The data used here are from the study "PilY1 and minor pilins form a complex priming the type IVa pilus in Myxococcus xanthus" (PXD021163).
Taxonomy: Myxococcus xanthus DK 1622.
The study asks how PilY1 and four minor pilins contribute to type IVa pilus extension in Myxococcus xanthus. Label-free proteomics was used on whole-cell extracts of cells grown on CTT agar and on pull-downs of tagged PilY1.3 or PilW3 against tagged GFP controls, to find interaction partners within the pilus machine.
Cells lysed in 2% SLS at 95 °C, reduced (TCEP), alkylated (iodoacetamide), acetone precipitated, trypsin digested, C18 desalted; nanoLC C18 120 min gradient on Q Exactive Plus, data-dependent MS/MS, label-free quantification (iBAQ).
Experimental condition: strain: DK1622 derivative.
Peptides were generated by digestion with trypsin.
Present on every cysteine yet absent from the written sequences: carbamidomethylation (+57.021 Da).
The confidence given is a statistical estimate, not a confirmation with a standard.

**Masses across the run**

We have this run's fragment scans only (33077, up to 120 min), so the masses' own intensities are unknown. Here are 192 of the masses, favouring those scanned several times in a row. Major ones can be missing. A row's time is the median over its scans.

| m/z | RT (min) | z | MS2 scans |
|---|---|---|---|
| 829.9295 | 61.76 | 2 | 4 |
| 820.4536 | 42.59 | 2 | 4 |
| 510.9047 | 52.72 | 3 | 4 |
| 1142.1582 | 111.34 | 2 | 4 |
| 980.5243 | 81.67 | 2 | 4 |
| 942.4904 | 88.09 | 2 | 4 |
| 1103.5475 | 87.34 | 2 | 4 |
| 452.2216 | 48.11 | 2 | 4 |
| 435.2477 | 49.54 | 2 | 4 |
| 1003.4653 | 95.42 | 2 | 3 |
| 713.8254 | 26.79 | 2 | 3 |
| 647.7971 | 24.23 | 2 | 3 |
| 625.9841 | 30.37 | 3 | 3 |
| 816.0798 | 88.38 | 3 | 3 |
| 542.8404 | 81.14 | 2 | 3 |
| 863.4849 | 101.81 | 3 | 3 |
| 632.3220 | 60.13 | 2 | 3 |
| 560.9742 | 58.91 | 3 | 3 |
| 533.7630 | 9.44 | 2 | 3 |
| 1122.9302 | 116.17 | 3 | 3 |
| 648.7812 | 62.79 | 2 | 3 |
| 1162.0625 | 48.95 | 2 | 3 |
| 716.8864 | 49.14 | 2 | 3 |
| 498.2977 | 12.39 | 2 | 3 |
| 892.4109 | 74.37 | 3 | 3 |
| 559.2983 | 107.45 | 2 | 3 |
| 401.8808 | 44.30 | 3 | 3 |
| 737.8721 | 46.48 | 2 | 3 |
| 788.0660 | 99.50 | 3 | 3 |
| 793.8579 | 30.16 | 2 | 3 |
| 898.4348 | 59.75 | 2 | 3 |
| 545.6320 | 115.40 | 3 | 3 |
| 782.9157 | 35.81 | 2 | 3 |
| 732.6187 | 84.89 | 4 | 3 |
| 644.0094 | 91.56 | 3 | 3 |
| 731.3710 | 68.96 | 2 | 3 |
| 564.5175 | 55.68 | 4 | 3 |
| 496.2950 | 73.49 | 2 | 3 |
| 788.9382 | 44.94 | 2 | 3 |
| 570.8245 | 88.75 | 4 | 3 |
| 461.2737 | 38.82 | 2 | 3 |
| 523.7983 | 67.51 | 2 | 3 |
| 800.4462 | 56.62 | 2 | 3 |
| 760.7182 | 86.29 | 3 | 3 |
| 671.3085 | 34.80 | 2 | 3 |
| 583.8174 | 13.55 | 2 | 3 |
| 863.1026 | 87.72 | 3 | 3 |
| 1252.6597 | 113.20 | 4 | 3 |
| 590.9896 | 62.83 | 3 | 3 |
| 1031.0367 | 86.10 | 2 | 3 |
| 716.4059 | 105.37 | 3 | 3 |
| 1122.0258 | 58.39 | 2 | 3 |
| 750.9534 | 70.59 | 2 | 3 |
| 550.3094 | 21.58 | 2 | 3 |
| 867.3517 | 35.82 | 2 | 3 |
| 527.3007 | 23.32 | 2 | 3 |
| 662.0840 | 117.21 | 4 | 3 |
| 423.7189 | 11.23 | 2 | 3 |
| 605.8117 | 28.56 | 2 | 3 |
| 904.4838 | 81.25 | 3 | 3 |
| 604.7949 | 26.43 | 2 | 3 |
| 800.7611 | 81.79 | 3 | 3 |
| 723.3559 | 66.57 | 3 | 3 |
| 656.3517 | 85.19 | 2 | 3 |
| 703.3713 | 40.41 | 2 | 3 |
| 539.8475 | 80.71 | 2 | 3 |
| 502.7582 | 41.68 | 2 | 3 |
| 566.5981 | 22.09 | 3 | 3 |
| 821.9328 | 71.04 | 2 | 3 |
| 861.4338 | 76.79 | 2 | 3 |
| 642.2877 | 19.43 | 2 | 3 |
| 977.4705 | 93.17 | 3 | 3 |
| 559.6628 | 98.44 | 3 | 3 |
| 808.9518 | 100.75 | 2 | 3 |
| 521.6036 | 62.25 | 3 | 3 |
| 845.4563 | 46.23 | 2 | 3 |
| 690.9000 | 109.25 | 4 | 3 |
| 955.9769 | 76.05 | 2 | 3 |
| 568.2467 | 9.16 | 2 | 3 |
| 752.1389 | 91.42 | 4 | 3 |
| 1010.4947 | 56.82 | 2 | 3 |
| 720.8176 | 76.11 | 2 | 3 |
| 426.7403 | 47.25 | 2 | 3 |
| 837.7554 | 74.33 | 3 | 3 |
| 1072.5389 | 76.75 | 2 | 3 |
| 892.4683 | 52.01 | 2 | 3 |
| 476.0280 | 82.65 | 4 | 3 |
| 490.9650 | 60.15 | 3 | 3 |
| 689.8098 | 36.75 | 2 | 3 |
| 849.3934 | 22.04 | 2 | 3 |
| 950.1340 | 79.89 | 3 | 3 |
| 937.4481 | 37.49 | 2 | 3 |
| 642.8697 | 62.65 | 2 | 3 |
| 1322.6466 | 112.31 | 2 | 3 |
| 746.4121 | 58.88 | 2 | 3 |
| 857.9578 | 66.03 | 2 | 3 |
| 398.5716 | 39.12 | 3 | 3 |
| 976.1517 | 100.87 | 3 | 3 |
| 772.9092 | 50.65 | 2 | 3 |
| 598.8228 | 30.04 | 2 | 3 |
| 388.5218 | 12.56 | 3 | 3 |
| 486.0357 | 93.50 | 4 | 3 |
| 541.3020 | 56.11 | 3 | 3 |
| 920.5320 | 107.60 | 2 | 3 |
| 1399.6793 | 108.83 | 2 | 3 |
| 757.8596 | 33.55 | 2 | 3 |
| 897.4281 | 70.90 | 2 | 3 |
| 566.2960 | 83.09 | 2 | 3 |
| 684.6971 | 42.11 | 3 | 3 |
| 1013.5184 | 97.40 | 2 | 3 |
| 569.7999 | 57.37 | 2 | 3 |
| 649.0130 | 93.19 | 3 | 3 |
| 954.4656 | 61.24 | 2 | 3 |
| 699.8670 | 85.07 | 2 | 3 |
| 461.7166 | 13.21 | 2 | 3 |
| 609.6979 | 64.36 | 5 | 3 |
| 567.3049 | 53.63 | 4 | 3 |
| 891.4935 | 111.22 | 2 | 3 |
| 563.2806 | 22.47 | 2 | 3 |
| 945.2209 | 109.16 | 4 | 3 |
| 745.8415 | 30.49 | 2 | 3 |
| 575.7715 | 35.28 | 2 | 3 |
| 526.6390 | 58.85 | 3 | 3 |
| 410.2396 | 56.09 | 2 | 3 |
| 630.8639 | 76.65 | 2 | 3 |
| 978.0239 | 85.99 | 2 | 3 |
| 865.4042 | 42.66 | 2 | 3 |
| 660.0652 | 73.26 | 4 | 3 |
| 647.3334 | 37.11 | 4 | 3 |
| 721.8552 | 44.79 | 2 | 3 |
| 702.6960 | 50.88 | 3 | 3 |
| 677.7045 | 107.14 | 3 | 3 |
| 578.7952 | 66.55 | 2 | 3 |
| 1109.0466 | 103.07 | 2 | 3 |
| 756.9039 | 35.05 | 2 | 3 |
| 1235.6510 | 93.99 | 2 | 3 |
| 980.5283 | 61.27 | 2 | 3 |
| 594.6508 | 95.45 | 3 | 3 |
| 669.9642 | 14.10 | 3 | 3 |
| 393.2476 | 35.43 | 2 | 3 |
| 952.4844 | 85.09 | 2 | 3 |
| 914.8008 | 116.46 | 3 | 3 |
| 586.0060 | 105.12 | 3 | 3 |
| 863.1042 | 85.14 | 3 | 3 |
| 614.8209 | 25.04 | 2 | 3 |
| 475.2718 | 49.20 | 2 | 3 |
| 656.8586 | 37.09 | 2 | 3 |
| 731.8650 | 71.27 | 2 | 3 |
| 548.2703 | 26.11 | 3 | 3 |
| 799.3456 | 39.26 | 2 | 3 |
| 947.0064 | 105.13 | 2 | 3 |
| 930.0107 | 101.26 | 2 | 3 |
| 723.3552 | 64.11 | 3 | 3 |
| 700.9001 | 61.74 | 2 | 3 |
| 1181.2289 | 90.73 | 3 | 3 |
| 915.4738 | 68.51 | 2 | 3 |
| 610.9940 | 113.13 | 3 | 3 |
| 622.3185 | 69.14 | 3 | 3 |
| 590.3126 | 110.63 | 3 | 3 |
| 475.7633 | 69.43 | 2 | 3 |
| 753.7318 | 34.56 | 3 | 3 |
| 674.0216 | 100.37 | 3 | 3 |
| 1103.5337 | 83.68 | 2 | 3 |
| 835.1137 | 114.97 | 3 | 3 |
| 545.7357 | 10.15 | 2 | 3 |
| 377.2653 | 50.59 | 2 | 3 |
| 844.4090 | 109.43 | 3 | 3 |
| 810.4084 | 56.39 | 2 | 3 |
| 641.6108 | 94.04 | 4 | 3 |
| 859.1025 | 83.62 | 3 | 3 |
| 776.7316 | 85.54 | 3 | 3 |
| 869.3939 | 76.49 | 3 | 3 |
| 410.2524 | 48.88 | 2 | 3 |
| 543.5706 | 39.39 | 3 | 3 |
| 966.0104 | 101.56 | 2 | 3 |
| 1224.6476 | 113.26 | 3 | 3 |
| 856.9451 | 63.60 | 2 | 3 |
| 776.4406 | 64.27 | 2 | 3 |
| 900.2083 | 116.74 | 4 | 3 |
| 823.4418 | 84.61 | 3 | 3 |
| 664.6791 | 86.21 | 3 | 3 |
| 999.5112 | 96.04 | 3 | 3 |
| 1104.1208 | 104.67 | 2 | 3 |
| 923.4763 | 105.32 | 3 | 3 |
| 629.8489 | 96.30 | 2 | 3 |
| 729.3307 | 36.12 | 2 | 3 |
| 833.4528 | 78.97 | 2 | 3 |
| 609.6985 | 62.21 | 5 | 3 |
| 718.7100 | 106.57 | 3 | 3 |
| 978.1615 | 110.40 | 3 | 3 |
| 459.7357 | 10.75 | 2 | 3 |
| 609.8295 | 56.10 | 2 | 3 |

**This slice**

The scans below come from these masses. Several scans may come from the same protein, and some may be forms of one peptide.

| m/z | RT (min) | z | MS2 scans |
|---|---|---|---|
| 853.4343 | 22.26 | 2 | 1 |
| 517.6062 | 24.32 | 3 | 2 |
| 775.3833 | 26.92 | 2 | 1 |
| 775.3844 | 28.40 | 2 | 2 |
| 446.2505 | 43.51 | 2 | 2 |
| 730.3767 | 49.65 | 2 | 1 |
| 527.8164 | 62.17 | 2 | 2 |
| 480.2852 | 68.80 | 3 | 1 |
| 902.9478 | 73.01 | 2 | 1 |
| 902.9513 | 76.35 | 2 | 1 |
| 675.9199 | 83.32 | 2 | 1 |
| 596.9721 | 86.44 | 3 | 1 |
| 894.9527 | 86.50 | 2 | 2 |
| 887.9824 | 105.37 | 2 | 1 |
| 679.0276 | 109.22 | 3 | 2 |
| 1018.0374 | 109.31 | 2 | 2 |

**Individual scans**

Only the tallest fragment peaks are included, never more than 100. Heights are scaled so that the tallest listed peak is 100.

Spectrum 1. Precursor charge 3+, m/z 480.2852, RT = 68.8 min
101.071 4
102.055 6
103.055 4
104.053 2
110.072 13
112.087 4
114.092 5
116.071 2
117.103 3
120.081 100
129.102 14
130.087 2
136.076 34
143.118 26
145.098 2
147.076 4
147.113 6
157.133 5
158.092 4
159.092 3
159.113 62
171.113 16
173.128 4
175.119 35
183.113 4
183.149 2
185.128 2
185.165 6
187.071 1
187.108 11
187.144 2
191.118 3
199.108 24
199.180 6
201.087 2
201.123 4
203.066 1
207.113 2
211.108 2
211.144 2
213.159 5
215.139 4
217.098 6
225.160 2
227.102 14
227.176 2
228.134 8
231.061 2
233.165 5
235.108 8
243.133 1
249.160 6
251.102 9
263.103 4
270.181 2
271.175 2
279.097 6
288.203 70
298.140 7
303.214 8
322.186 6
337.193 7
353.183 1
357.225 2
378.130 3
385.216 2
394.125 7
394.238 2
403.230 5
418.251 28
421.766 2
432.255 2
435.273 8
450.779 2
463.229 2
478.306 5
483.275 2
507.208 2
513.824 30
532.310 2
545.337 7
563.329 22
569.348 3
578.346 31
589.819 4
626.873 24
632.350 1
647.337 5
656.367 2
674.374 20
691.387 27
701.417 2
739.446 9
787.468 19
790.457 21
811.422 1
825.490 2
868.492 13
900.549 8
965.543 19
Labelled peaks:
175.119 y1 +R
288.203 y2 +L
403.230 y3 +D
421.766 y7²⁺
478.306 y8²⁺ +L
513.824 y9²⁺ +A
578.346 y10²⁺ +E
626.873 y11²⁺ +P
418.251 y11³⁺
187.108 b2 +SV
158.092 y1-NH3
271.175 y2-NH3
385.216 y3-H2O
825.490 y7-NH3
159.113 a2
298.140 PEA internal
102.055 imm. E
112.087 imm. R-NH3
Candidates:
#1 SVPEALALVRDLR - 0.99
Protein: Triosephosphate isomerase (tpiA, Q1D8I9)

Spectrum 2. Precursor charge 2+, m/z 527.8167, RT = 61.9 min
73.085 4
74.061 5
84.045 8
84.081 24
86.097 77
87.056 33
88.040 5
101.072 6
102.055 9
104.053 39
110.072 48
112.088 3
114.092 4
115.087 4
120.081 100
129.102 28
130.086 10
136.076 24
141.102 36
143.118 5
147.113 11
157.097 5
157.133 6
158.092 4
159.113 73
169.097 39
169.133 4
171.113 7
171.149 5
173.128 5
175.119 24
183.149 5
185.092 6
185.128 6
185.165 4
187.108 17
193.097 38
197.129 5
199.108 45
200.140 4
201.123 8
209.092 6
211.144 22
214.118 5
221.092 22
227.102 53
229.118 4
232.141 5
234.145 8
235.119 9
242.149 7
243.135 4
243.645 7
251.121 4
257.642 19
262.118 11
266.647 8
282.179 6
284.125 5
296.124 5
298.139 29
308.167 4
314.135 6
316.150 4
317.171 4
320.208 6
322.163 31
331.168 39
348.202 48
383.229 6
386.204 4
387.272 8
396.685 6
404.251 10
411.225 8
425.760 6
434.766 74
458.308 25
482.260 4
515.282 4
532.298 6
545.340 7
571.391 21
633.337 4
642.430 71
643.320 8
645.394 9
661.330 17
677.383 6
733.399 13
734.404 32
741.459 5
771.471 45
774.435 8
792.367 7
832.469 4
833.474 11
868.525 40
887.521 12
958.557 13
Relative to scan 1, this peptide measures about 384.21 Da lighter. The peaks in common include scan 1's b2 and y1. Moved by the same mass, divided by the ion's charge: scan 1's y11²⁺ to 434.766 (y8²⁺ here).
Labelled peaks:
175.119 y1 +R
387.272 y3 +LV
458.308 y4 +A
571.391 y5 +L
642.430 y6 +A
771.471 y7 +E
868.525 y8 +P
434.766 y8²⁺
187.108 b2 +SV
158.092 y1-NH3
425.760 y8-H2O²⁺
169.097 b2-H2O
159.113 a2
298.139 PEA internal
411.225 PEAL internal
482.260 PEALA internal
84.045 imm. E-H2O
86.097 imm. L/I
102.055 imm. E
112.088 imm. R-NH3
Candidates:
#1 SVPEALALVR - 0.99
Protein: Triosephosphate isomerase (tpiA, Q1D8I9)

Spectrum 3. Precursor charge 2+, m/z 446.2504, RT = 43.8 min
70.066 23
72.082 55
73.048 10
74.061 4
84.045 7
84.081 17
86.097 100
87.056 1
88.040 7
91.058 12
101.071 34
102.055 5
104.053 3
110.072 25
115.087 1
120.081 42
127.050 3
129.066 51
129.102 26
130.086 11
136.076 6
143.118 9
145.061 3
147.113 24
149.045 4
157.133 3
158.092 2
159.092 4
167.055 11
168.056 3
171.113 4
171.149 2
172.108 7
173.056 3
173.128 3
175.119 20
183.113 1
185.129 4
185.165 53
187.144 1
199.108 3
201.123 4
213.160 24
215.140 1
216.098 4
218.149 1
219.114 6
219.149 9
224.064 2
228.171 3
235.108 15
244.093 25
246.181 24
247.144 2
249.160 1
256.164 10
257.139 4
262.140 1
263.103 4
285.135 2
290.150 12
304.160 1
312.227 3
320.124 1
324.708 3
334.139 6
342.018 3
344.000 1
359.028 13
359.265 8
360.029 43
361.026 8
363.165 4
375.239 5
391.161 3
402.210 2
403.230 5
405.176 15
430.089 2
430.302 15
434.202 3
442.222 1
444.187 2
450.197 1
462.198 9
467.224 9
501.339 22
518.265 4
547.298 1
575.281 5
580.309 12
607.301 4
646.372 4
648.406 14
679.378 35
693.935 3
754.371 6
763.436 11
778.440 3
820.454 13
Labelled peaks:
147.113 y1 +K
246.181 y2 +V
359.265 y3 +I
430.302 y4 +A
501.339 y5 +A
648.406 y6 +F
324.708 y6²⁺
763.436 y7 +D
820.454 y8 +G
129.066 b2 +AG
244.093 b3 +D
391.161 b4 +F
462.198 b5 +A
129.102 y1-H2O
130.086 y1-NH3
228.171 y2-H2O
444.187 b5-H2O
101.071 a2
216.098 a3
363.165 a4
434.202 a5
145.061 GD-CO internal
157.133 AI-CO internal
173.056 GD internal
185.129 AI internal
185.165 IV-CO internal
213.160 IV internal
219.114 FA internal
235.108 DF-CO internal
256.164 AAI internal
263.103 DF internal
290.150 FAA internal
320.124 GDF internal
334.139 DFA internal
403.230 FAAI internal
405.176 DFAA internal
72.082 imm. V
84.081 imm. K-NH3
86.097 imm. L/I
88.040 imm. D
120.081 imm. F
Candidates:
#1 AGDFAAIVK - 0.99
Protein: Triosephosphate isomerase (tpiA, Q1D8I9)

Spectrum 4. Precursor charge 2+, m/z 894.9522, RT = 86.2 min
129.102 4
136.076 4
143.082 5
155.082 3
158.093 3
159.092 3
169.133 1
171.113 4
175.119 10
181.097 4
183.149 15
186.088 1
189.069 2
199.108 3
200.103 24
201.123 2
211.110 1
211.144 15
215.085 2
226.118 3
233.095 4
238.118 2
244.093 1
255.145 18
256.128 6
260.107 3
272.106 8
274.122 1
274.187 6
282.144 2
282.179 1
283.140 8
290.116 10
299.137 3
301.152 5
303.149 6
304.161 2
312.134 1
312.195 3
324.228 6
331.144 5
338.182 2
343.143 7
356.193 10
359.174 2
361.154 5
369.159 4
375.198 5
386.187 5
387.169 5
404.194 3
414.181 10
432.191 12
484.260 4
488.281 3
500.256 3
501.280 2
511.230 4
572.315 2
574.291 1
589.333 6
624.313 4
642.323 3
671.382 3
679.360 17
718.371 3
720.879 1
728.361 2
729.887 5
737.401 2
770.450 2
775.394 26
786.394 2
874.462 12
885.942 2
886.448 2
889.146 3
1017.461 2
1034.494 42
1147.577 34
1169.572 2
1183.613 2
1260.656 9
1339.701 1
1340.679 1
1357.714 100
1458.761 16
Labelled peaks:
175.119 y1 +R
304.161 y2 +E
375.198 y3 +A
488.281 y4 +L
589.333 y5 +T
718.371 y6 +E
775.394 y7 +G
874.462 y8 +V
1034.494 y9 +C
1147.577 y10 +I
574.291 y10²⁺
1260.656 y11 +I
1357.714 y12 +P
679.360 y12²⁺
1458.761 y13 +T
729.887 y13²⁺
143.082 b2 +AA
200.103 b3 +G
331.144 b4 +M
432.191 b5 +T
642.323 b7 +PI
158.093 y1-NH3
1017.461 y9-NH3
1339.701 y12-H2O
1340.679 y12-NH3
720.879 y13-H2O²⁺
786.394 y14-H2O²⁺
414.181 b5-H2O
511.230 b6-H2O
624.313 b7-H2O
737.401 b8-H2O
303.149 a4
404.194 a5
885.942 prec-H2O²⁺
171.113 TP-CO internal
181.097 TP-H2O internal
183.149 PI-CO internal
189.069 GM internal
199.108 TP internal
211.144 PI internal
215.085 MT-H2O internal
233.095 MT internal
260.107 CV internal
272.106 GMT-H2O internal
274.122 IC internal
290.116 GMT internal
324.228 PII internal
361.154 AGMT internal
387.169 GMTP internal
484.260 PIIC internal
886.448 prec-H2O²⁺+i
Candidates:
#1 AAGMTPIICVGETLAER - 0.99
Protein: Triosephosphate isomerase (tpiA, Q1D8I9)

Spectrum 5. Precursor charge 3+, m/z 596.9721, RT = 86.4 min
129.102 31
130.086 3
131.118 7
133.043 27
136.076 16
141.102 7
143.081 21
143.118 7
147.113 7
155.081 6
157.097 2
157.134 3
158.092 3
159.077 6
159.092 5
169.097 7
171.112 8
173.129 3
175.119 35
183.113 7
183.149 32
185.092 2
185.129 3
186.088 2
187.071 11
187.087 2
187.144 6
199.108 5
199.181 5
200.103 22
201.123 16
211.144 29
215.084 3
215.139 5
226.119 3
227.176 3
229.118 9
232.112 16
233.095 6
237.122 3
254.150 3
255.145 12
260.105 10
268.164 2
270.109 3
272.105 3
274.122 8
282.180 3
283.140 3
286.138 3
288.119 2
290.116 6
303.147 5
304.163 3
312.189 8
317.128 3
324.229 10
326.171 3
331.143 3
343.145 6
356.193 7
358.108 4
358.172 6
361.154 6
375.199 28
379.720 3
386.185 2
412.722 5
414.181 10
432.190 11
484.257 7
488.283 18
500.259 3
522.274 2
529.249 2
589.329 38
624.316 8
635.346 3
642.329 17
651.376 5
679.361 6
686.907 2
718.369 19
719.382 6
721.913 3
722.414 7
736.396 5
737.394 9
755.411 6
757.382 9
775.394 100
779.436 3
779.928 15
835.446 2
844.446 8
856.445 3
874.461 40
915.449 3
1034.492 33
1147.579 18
Same neutral mass as scan 4, in a different charge state and at about the same time. The peaks in common include scan 4's y4, y5, y6, y7, y8, y9, y10 and y12²⁺.
Labelled peaks:
175.119 y1 +R
304.163 y2 +E
375.199 y3 +A
488.283 y4 +L
589.329 y5 +T
718.369 y6 +E
775.394 y7 +G
874.461 y8 +V
1034.492 y9 +C
1147.579 y10 +I
679.361 y12²⁺ +PI
143.081 b2 +AA
200.103 b3 +G
331.143 b4 +M
432.190 b5 +T
529.249 b6 +P
642.329 b7 +I
755.411 b8 +I
915.449 b9 +C
158.092 y1-NH3
358.172 y3-NH3
757.382 y7-H2O
856.445 y8-H2O
414.181 b5-H2O
624.316 b7-H2O
737.394 b8-H2O
303.147 a4
129.102 VG-CO internal
157.097 VG internal
157.134 LA-CO internal
159.077 GE-CO internal
171.112 TP-CO internal
183.149 PI-CO internal
185.129 LA internal
187.071 GE internal
187.144 TL-CO internal
199.108 TP internal
199.181 II-CO internal
211.144 PI internal
215.084 MT-H2O internal
215.139 TL internal
227.176 II internal
232.112 CV-CO internal
233.095 MT internal
260.105 CV internal
270.109 GET-H2O internal
272.105 GMT-H2O internal
274.122 IC internal
286.138 VGE internal
288.119 GET internal
290.116 GMT internal
312.189 TPI internal
317.128 CVG internal
324.229 PII internal
361.154 AGMT internal
484.257 PIIC internal
133.043 imm. C(cam)
Candidates:
#1 AAGMTPIICVGETLAER - 0.99
Protein: Triosephosphate isomerase (tpiA, Q1D8I9)

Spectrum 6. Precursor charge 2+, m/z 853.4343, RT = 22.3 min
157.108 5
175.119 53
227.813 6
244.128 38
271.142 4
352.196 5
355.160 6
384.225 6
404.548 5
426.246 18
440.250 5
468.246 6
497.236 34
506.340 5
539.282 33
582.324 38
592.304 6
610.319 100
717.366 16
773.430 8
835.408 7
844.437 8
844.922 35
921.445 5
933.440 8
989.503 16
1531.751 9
Labelled peaks:
175.119 y1 +R
773.430 y6
989.503 y8 +TD
717.366 b6
933.440 b8 +TD
1531.751 b13
157.108 y1-H2O
844.437 prec-H2O²⁺
844.922 prec-NH3²⁺
Candidates:
#1 RQLFGDTDEQVNKR - 0.60
Protein: Triosephosphate isomerase (tpiA, Q1D8I9), if the peptide is right

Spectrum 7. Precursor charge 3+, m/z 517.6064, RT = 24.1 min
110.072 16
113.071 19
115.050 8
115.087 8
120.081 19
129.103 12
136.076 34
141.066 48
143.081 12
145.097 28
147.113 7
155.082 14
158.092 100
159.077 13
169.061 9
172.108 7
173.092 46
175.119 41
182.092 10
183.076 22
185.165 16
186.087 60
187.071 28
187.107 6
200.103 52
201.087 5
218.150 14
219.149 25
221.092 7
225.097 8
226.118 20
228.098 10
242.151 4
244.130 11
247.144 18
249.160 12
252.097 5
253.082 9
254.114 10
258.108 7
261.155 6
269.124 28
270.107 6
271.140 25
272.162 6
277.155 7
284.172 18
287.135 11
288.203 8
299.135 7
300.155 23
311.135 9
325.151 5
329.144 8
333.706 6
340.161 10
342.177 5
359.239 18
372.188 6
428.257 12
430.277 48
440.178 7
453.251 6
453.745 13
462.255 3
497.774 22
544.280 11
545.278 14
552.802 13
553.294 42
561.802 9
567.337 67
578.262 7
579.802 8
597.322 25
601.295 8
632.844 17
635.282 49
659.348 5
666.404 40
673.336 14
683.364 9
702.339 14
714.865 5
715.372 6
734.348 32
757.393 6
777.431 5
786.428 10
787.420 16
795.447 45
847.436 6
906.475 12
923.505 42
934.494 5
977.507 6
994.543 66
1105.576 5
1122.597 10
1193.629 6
Labelled peaks:
175.119 y1 +R
288.203 y2 +I
359.239 y3 +A
430.277 y4 +A
567.337 y5 +H
284.172 y5²⁺
666.404 y6 +V
333.706 y6²⁺
795.447 y7 +E
923.505 y8 +Q
462.255 y8²⁺
994.543 y9 +A
497.774 y9²⁺
1122.597 y10 +Q
561.802 y10²⁺
1193.629 y11 +A
597.322 y11²⁺
632.844 y12²⁺ +A
683.364 y13²⁺ +T
186.087 b2 +NA
287.135 b3 +T
777.431 y7-H2O
906.475 y8-NH3
453.251 y8-H2O²⁺
453.745 y8-NH3²⁺
977.507 y9-NH3
1105.576 y10-NH3
552.802 y10-H2O²⁺
553.294 y10-NH3²⁺
169.061 b2-NH3
269.124 b3-H2O
270.107 b3-NH3
340.161 b4-H2O
158.092 a2
115.087 AA-CO internal
143.081 AA internal
145.097 AT-CO internal
155.082 AT-H2O internal
172.108 AQ-CO internal
173.092 AT internal
200.103 AQ internal
226.118 ATA-H2O internal
244.130 ATA internal
258.108 QE internal
271.140 AAQ internal
311.135 AQE-H2O internal
329.144 AQE internal
342.177 AAQA internal
372.188 TAAQ internal
110.072 imm. H
Candidates:
#1 NATAAQAQEVHAAIR - 0.99
Protein: Triosephosphate isomerase (tpiA, Q1D8I9)

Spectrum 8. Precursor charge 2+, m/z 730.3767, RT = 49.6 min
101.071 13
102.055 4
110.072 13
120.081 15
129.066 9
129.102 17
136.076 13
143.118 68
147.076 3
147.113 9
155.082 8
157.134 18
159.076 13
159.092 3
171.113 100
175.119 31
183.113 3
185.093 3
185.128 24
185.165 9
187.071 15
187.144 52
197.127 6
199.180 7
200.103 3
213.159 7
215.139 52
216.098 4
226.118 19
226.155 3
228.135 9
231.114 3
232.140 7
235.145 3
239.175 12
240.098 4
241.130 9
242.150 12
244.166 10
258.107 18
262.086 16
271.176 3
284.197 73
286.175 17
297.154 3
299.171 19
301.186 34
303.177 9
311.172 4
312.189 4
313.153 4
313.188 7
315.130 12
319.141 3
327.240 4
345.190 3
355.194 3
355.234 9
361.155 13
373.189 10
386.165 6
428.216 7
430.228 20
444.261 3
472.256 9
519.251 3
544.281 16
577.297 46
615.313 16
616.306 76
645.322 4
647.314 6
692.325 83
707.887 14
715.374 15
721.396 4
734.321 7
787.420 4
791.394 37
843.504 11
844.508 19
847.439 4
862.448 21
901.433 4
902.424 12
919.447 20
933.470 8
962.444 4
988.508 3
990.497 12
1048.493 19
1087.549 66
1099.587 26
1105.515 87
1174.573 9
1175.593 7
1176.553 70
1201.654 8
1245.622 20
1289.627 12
Labelled peaks:
175.119 y1 +R
303.177 y2 +Q
519.251 y4 +SE
616.306 y5 +P
715.374 y6 +V
862.448 y7 +F
933.470 y8 +A
990.497 y9 +G
1087.549 y10 +P
544.281 y10²⁺
1174.573 y11 +S
1245.622 y12 +A
215.139 b2 +TL
286.175 b3 +A
197.127 b2-H2O
355.194 b4-H2O
187.144 a2
226.118 PGA internal
313.153 ASPG internal
373.189 PGAF internal
472.256 PGAFV internal
101.071 imm. Q
102.055 imm. E
120.081 imm. F
Candidates:
#1 TLASPGAFVPSEQR - 0.90
Protein: Iron ABC transporter, ATP-binding protein (MXAN_0772, Q1DE85)

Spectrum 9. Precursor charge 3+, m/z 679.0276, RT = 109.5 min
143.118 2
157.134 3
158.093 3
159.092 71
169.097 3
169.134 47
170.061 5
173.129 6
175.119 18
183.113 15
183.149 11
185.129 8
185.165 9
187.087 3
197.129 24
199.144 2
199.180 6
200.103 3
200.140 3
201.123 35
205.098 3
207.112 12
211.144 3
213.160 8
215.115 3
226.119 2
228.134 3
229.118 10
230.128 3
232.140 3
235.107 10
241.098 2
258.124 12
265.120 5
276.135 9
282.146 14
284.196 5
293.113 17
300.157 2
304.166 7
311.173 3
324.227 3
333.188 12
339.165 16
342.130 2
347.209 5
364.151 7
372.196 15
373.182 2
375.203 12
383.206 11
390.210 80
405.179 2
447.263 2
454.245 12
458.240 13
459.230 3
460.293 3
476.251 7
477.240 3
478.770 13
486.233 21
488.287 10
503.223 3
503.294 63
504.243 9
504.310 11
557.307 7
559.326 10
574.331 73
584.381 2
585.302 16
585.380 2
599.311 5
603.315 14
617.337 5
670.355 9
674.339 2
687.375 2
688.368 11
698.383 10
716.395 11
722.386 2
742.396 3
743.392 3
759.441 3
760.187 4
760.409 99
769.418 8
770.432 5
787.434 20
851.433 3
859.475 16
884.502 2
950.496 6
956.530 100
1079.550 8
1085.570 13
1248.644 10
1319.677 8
Labelled peaks:
175.119 y1 +R
232.140 y2 +G
333.188 y3 +T
390.210 y4 +G
503.294 y5 +I
574.331 y6 +A
760.409 y7 +W
859.475 y8 +V
956.530 y9 +P
478.770 y9²⁺
1085.570 y10 +E
1248.644 y11 +Y
1319.677 y12 +A
229.118 b2 +EV
300.157 b3 +A
504.243 b5 +GF
603.315 b6 +V
716.395 b7 +L
787.434 b8 +A
950.496 b9 +Y
1079.550 b10 +E
158.093 y1-NH3
215.115 y2-NH3
372.196 y4-H2O
373.182 y4-NH3
557.307 y6-NH3
742.396 y7-H2O
743.392 y7-NH3
282.146 b3-H2O
339.165 b4-H2O
486.233 b5-H2O
585.302 b6-H2O
698.383 b7-H2O
769.418 b8-H2O
201.123 a2
476.251 a5
759.441 a8
157.134 LA-CO internal
169.134 PV-CO internal
185.129 LA internal
185.165 VL-CO internal
197.129 PV internal
205.098 GF internal
207.112 AY-CO internal
213.160 VL internal
228.134 VAG internal
230.128 WA-CO internal
235.107 AY internal
258.124 WA internal
265.120 YE-CO internal
276.135 AGF internal
284.196 VLA internal
293.113 YE internal
304.166 GFV internal
364.151 AYE internal
375.203 VAGF internal
383.206 PVW internal
447.263 VLAY internal
454.245 PVWA internal
159.092 imm. W
Candidates:
#1 EVAGFVLAYEPVWAIGTGR - 0.99
Protein: Triosephosphate isomerase (tpiA, Q1D8I9)

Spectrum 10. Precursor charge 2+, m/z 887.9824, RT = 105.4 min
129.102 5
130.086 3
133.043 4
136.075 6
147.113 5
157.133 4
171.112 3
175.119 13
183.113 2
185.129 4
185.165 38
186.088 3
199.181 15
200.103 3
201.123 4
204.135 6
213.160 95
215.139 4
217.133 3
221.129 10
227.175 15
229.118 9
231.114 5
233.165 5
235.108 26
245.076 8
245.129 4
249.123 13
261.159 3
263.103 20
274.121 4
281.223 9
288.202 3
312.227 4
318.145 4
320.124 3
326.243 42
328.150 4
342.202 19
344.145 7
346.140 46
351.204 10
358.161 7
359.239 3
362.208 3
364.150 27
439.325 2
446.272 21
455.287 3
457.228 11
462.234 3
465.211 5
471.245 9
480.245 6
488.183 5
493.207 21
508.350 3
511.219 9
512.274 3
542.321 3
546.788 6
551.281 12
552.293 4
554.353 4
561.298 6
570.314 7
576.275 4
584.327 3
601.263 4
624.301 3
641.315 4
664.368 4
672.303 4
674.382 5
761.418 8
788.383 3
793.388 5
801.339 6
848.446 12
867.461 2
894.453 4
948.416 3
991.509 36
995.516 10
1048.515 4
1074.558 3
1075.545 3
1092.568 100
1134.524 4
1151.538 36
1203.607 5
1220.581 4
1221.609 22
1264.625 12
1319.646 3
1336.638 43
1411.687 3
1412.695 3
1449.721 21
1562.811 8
Labelled peaks:
175.119 y1 +R
288.202 y2 +L
359.239 y3 +A
446.272 y4 +S
561.298 y5 +D
674.382 y6 +L
761.418 y7 +S
848.446 y8 +S
995.516 y9 +F
1092.568 y10 +P
546.788 y10²⁺
1221.609 y11 +E
1336.638 y12 +D
1449.721 y13 +L
1562.811 y14 +L
213.160 b2 +VL
326.243 b3 +L
439.325 b4 +L
554.353 b5 +D
1074.558 y10-H2O
1075.545 y10-NH3
1203.607 y11-H2O
185.165 a2
157.133 AL-CO internal
183.113 SL-H2O internal
185.129 AL internal
199.181 LL-CO internal
201.123 SL internal
217.133 PF-CO internal
227.175 LL internal
229.118 LD internal
235.108 FS internal
245.076 DE internal
245.129 PF internal
342.202 LLD internal
358.161 LDE internal
455.287 LLLD internal
471.245 LLDE internal
Candidates:
#1 VLLLDEPFSSLDSALR - 0.99
Protein: Iron ABC transporter, ATP-binding protein (MXAN_0772, Q1DE85)
Likely interfering peptide: DFTFICPTEIAEFGK/2 at m/z 887.92, with y1 147.113, y2 204.135, b2 263.103, y3 351.204, b3 364.150, y4 480.245, b4 511.219, y5 551.281, b5 624.301, y6 664.368, y8 894.453, y9 991.509, y10 1151.538, y11 1264.625, y12 1411.687

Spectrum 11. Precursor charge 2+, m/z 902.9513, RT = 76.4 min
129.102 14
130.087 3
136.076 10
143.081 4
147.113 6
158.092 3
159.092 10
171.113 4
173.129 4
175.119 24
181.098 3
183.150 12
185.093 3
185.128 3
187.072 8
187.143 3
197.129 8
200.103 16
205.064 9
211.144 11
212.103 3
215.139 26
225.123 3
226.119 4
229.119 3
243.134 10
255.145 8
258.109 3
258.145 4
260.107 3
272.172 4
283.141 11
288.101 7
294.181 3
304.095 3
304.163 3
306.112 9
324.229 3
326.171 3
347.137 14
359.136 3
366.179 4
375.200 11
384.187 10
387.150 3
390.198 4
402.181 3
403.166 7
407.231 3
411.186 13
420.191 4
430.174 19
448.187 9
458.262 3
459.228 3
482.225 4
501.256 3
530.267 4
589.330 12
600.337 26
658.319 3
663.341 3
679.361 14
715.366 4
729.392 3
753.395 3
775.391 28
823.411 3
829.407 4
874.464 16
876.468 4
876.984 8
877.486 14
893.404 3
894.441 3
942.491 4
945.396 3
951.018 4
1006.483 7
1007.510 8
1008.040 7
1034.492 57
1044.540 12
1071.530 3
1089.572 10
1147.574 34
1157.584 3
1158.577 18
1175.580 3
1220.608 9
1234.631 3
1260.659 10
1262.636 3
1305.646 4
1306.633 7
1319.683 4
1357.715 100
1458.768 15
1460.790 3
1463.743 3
Relative to scan 5, this peptide measures about 15.99 Da heavier. Recurring here: scan 5's y2, y3, y5, y7, y8, y9, y10 and y12²⁺. Shifted by that mass: that scan's b4 to 347.137, b5 to 448.187, b7 to 658.319.
Labelled peaks:
175.119 y1 +R
304.163 y2 +E
375.200 y3 +A
589.330 y5 +TL
775.391 y7 +GE
874.464 y8 +V
1034.492 y9 +C
1147.574 y10 +I
1260.659 y11 +I
1357.715 y12 +P
679.361 y12²⁺
1458.768 y13 +T
143.081 b2 +AA
200.103 b3 +G
347.137 b4 +M(+15.99)
448.187 b5 +T
658.319 b7 +PI
158.092 y1-NH3
283.141 b4-CH4SO
384.187 b5-CH4SO
430.174 b5-H2O
753.395 b8-H2O
420.191 a5
894.441 prec-NH3²⁺
183.150 PI-CO internal
185.128 LA internal
187.072 GE internal
187.143 TL-CO internal
197.129 TL-H2O internal
205.064 GM(+15.99) internal
211.144 PI internal
215.139 TL internal
260.107 CV internal
288.101 GM(+15.99)T-H2O internal
306.112 GM(+15.99)T internal
324.229 PII internal
403.166 GM(+15.99)TP internal
459.228 M(+15.99)TPI internal
Candidates:
#1 AAGM(+15.99)TPIICVGETLAER - 0.99
Protein: Triosephosphate isomerase (tpiA, Q1D8I9)
Likely interfering peptide: VASDLVTIIDDGTVSSGR/2 at m/z 902.97, with b2 171.113, b3 258.145, y7 663.341, y10 1006.483, y12 1220.608, y13 1319.683

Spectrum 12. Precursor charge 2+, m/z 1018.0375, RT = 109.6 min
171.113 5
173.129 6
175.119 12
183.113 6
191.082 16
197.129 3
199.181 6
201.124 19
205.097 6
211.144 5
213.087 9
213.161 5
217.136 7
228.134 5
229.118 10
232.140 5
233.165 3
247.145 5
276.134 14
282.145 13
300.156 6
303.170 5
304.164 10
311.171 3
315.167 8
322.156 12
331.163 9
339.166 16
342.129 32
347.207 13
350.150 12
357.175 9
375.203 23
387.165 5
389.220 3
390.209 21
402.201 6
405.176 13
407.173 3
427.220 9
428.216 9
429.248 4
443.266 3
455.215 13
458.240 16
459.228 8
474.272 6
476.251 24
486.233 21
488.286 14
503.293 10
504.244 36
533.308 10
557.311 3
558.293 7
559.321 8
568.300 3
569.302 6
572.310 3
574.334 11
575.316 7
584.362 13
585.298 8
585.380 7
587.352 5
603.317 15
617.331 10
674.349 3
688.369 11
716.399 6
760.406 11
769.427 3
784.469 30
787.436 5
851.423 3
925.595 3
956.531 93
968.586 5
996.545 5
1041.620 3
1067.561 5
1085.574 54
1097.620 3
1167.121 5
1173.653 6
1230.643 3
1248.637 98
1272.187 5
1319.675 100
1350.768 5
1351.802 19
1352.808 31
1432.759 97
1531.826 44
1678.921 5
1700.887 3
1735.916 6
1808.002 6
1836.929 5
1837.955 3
Same neutral mass as scan 9, at another charge and at about the same time. The peaks in common include scan 9's y4, y5, y6, y7, y9, y10, y11 and y12.
Labelled peaks:
175.119 y1 +R
232.140 y2 +G
390.209 y4 +GT
503.293 y5 +I
574.334 y6 +A
760.406 y7 +W
956.531 y9 +PV
1085.574 y10 +E
1248.637 y11 +Y
1319.675 y12 +A
1432.759 y13 +L
1531.826 y14 +V
1735.916 y16 +GF
229.118 b2 +EV
300.156 b3 +A
357.175 b4 +G
504.244 b5 +F
603.317 b6 +V
716.399 b7 +L
787.436 b8 +A
1067.561 y10-H2O
282.145 b3-H2O
339.166 b4-H2O
486.233 b5-H2O
585.298 b6-H2O
769.427 b8-H2O
201.124 a2
476.251 a5
575.316 a6
171.113 VA internal
197.129 PV internal
205.097 GF internal
213.161 VL internal
228.134 VAG internal
247.145 FV internal
276.134 AGF internal
304.164 GFV internal
375.203 VAGF internal
Candidates:
#1 EVAGFVLAYEPVWAIGTGR - 0.99
Protein: Triosephosphate isomerase (tpiA, Q1D8I9)

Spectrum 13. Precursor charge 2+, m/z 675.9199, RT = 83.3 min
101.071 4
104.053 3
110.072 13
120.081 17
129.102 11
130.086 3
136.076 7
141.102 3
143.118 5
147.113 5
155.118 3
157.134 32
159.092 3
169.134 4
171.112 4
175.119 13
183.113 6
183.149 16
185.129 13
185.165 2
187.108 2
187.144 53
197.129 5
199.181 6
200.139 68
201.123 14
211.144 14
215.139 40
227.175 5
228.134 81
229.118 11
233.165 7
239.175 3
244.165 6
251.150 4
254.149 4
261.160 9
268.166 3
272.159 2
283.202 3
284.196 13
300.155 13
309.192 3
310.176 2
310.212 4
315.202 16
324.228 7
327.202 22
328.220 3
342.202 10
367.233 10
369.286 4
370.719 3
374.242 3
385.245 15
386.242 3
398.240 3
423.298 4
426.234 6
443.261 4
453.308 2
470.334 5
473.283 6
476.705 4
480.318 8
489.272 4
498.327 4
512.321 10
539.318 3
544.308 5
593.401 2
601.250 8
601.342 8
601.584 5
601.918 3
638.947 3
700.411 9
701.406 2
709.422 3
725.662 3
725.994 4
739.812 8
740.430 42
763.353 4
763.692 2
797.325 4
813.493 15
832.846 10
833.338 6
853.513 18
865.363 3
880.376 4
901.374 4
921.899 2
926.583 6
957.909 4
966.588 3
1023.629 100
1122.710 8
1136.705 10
Labelled peaks:
147.113 y1 +K
315.202 y3 +PA
386.242 y4 +A
443.261 y5 +G
544.308 y6 +T
740.430 y8 +PV
370.719 y8²⁺
853.513 y9 +L
966.588 y10 +I
1023.629 y11 +G
1136.705 y12 +L
215.139 b2 +TL
328.220 b3 +L
385.245 b4 +G
498.327 b5 +I
129.102 y1-H2O
130.086 y1-NH3
200.139 y2-H2O
201.123 y2-NH3
426.234 y5-NH3
197.129 b2-H2O
310.212 b3-H2O
367.233 b4-H2O
480.318 b5-H2O
593.401 b6-H2O
187.144 a2
470.334 a5
284.196 LLG internal
324.228 ILP internal
423.298 ILPV internal
Candidates:
#1 TLLGILPVTGAPAK - 0.99
Protein: Iron ABC transporter, ATP-binding protein (MXAN_0772, Q1DE85)
Likely interfering peptide: NIVPILVQGLQR/2 at m/z 675.42, with y1 175.119, b2 228.134, b3 327.202, y4 473.283, y5 601.342, y6 700.411, y7 813.493, y8 926.583

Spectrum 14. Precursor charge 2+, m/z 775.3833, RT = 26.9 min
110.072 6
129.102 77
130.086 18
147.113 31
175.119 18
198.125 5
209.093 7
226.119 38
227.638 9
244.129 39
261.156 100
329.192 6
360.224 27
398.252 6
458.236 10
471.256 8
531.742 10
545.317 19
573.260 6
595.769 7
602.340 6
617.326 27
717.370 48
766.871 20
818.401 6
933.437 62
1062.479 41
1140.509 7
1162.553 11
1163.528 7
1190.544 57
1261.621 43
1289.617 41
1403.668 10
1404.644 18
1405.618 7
Labelled peaks:
147.113 y1 +K
261.156 y2 +N
360.224 y3 +V
617.326 y5 +EQ
398.252 b3 +RQL
545.317 b4 +F
602.340 b5 +G
717.370 b6 +D
818.401 b7 +T
933.437 b8 +D
1062.479 b9 +E
531.742 b9²⁺
1190.544 b10 +Q
595.769 b10²⁺
1289.617 b11 +V
1403.668 b12 +N
129.102 y1-H2O
130.086 y1-NH3
244.129 y2-NH3
471.256 y4-NH3
1162.553 a10
1261.621 a11
766.871 prec-NH3²⁺
Candidates:
#1 RQLFGDTDEQVNK - 0.99
Protein: Triosephosphate isomerase (tpiA, Q1D8I9)

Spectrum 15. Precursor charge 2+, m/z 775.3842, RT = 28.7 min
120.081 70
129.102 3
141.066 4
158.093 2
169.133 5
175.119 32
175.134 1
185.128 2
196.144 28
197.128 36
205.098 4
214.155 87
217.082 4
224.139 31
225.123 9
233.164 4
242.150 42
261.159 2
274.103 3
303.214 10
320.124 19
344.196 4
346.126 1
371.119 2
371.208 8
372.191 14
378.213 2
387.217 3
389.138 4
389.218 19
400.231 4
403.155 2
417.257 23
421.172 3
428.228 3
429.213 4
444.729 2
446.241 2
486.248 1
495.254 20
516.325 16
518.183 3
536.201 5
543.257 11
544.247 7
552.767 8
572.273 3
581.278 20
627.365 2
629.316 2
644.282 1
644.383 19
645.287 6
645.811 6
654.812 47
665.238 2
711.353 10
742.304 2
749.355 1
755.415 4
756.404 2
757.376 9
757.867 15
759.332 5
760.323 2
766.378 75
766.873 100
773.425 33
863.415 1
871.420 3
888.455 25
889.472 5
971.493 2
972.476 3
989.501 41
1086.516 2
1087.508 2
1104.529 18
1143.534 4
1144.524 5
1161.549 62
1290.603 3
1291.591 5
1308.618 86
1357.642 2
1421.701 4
Labelled peaks:
175.119 y1 +R
303.214 y2 +K
417.257 y3 +N
516.325 y4 +V
644.383 y5 +Q
773.425 y6 +E
387.217 y6²⁺
888.455 y7 +D
444.729 y7²⁺
989.501 y8 +T
495.254 y8²⁺
1104.529 y9 +D
552.767 y9²⁺
1161.549 y10 +G
581.278 y10²⁺
1308.618 y11 +F
654.812 y11²⁺
1421.701 y12 +L
711.353 y12²⁺
242.150 b2 +QL
389.218 b3 +F
446.241 b4 +G
158.093 y1-NH3
400.231 y3-NH3
755.415 y6-H2O
756.404 y6-NH3
378.213 y6-H2O²⁺
871.420 y7-NH3
971.493 y8-H2O
972.476 y8-NH3
486.248 y8-H2O²⁺
1086.516 y9-H2O
1087.508 y9-NH3
1143.534 y10-H2O
1144.524 y10-NH3
572.273 y10-H2O²⁺
1290.603 y11-H2O
1291.591 y11-NH3
645.811 y11-H2O²⁺
224.139 b2-H2O
225.123 b2-NH3
371.208 b3-H2O
372.191 b3-NH3
428.228 b4-H2O
429.213 b4-NH3
543.257 b5-H2O
645.287 b6-NH3
759.332 b7-H2O
1357.642 b12-H2O
214.155 a2
766.378 prec-H2O²⁺
766.873 prec-NH3²⁺
205.098 FG internal
217.082 DT internal
233.164 LF-CO internal
261.159 LF internal
274.103 GDT internal
320.124 FGD internal
346.126 TDE internal
421.172 FGDT internal
120.081 imm. F
Candidates:
#1 QLFGDTDEQVNKR - 0.99
Protein: Triosephosphate isomerase (tpiA, Q1D8I9)

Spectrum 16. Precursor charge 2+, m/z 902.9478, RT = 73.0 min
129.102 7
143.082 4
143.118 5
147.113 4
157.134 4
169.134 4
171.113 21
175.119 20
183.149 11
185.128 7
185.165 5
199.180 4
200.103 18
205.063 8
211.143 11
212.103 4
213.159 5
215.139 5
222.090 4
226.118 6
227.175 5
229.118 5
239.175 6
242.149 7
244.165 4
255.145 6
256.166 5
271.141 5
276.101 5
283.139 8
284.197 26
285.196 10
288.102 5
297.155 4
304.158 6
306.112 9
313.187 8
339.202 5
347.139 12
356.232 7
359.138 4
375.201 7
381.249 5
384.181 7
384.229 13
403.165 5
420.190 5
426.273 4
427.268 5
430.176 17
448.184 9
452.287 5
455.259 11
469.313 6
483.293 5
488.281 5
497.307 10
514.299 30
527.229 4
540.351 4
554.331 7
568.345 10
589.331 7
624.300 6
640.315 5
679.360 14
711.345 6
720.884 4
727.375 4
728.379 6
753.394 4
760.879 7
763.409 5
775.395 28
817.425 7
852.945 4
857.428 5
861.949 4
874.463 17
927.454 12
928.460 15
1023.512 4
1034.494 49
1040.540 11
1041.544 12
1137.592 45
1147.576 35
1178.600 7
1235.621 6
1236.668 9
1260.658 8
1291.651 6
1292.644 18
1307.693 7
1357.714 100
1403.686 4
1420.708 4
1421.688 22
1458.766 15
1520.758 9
Same precursor as scan 11, but 3 min earlier. The peaks in common include scan 11's y7, y8, y9, y10, y11, y12, y12²⁺ and y13.
Labelled peaks:
175.119 y1 +R
304.158 y2 +E
375.201 y3 +A
488.281 y4 +L
589.331 y5 +T
775.395 y7 +GE
874.463 y8 +V
1034.494 y9 +C
1147.576 y10 +I
1260.658 y11 +I
1357.714 y12 +P
679.360 y12²⁺
1458.766 y13 +T
143.082 b2 +AA
200.103 b3 +G
347.139 b4 +M(+15.99)
448.184 b5 +T
720.884 y13-H2O²⁺
283.139 b4-CH4SO
430.176 b5-H2O
527.229 b6-H2O
640.315 b7-H2O
753.394 b8-H2O
420.190 a5
276.101 AGM(+15.99) internal
288.102 GM(+15.99)T-H2O internal
306.112 GM(+15.99)T internal
403.165 GM(+15.99)TP internal
Candidates:
#1 AAGM(+15.99)TPIICVGETLAER - 0.99
Protein: Triosephosphate isomerase (tpiA, Q1D8I9)
Likely interfering peptide: VALVEGGHIAEFYLER/2 at m/z 901.98, with b2 171.113, b3 284.197, y5 727.375, b8 763.409, y7 927.454, y8 1040.540, y11 1291.651

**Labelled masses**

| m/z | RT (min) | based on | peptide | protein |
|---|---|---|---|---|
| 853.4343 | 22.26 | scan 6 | RQLFGDTDEQVNKR (uncertain) | tpiA, if the peptide is right |
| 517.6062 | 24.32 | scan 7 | NATAAQAQEVHAAIR | tpiA |
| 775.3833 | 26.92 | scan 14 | RQLFGDTDEQVNK | tpiA |
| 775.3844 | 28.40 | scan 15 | QLFGDTDEQVNKR | tpiA |
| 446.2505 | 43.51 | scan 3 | AGDFAAIVK | tpiA |
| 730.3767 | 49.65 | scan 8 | TLASPGAFVPSEQR | Iron ABC transporter, ATP-binding protein (Q1DE85) |
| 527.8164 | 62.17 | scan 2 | SVPEALALVR | tpiA |
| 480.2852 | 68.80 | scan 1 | SVPEALALVRDLR | tpiA |
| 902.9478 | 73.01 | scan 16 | AAGM(+15.99)TPIICVGETLAER | tpiA |
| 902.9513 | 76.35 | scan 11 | AAGM(+15.99)TPIICVGETLAER | tpiA |
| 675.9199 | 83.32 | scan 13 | TLLGILPVTGAPAK | Iron ABC transporter, ATP-binding protein (Q1DE85) |
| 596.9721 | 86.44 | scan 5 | AAGMTPIICVGETLAER | tpiA |
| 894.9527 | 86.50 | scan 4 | AAGMTPIICVGETLAER | tpiA |
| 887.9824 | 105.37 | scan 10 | VLLLDEPFSSLDSALR | Iron ABC transporter, ATP-binding protein (Q1DE85) |
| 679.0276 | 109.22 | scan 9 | EVAGFVLAYEPVWAIGTGR | tpiA |
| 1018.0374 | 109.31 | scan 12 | EVAGFVLAYEPVWAIGTGR | tpiA |

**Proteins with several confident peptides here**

- Scans 1, 2, 3, 4, 5, 7, 9, 11, 12, 14, 15 and 16: 8 peptides of Triosephosphate isomerase (tpiA, Q1D8I9). These scans cover residues 19-31, 104-117, 123-139, 163-196 and 245-253 of its 256 residues. Scan 6 may belong here too.
- Scans 8, 10 and 13: 3 peptides of Iron ABC transporter, ATP-binding protein (MXAN_0772, Q1DE85). These scans cover residues 68-81, 158-173 and 255-268 of its 352 residues.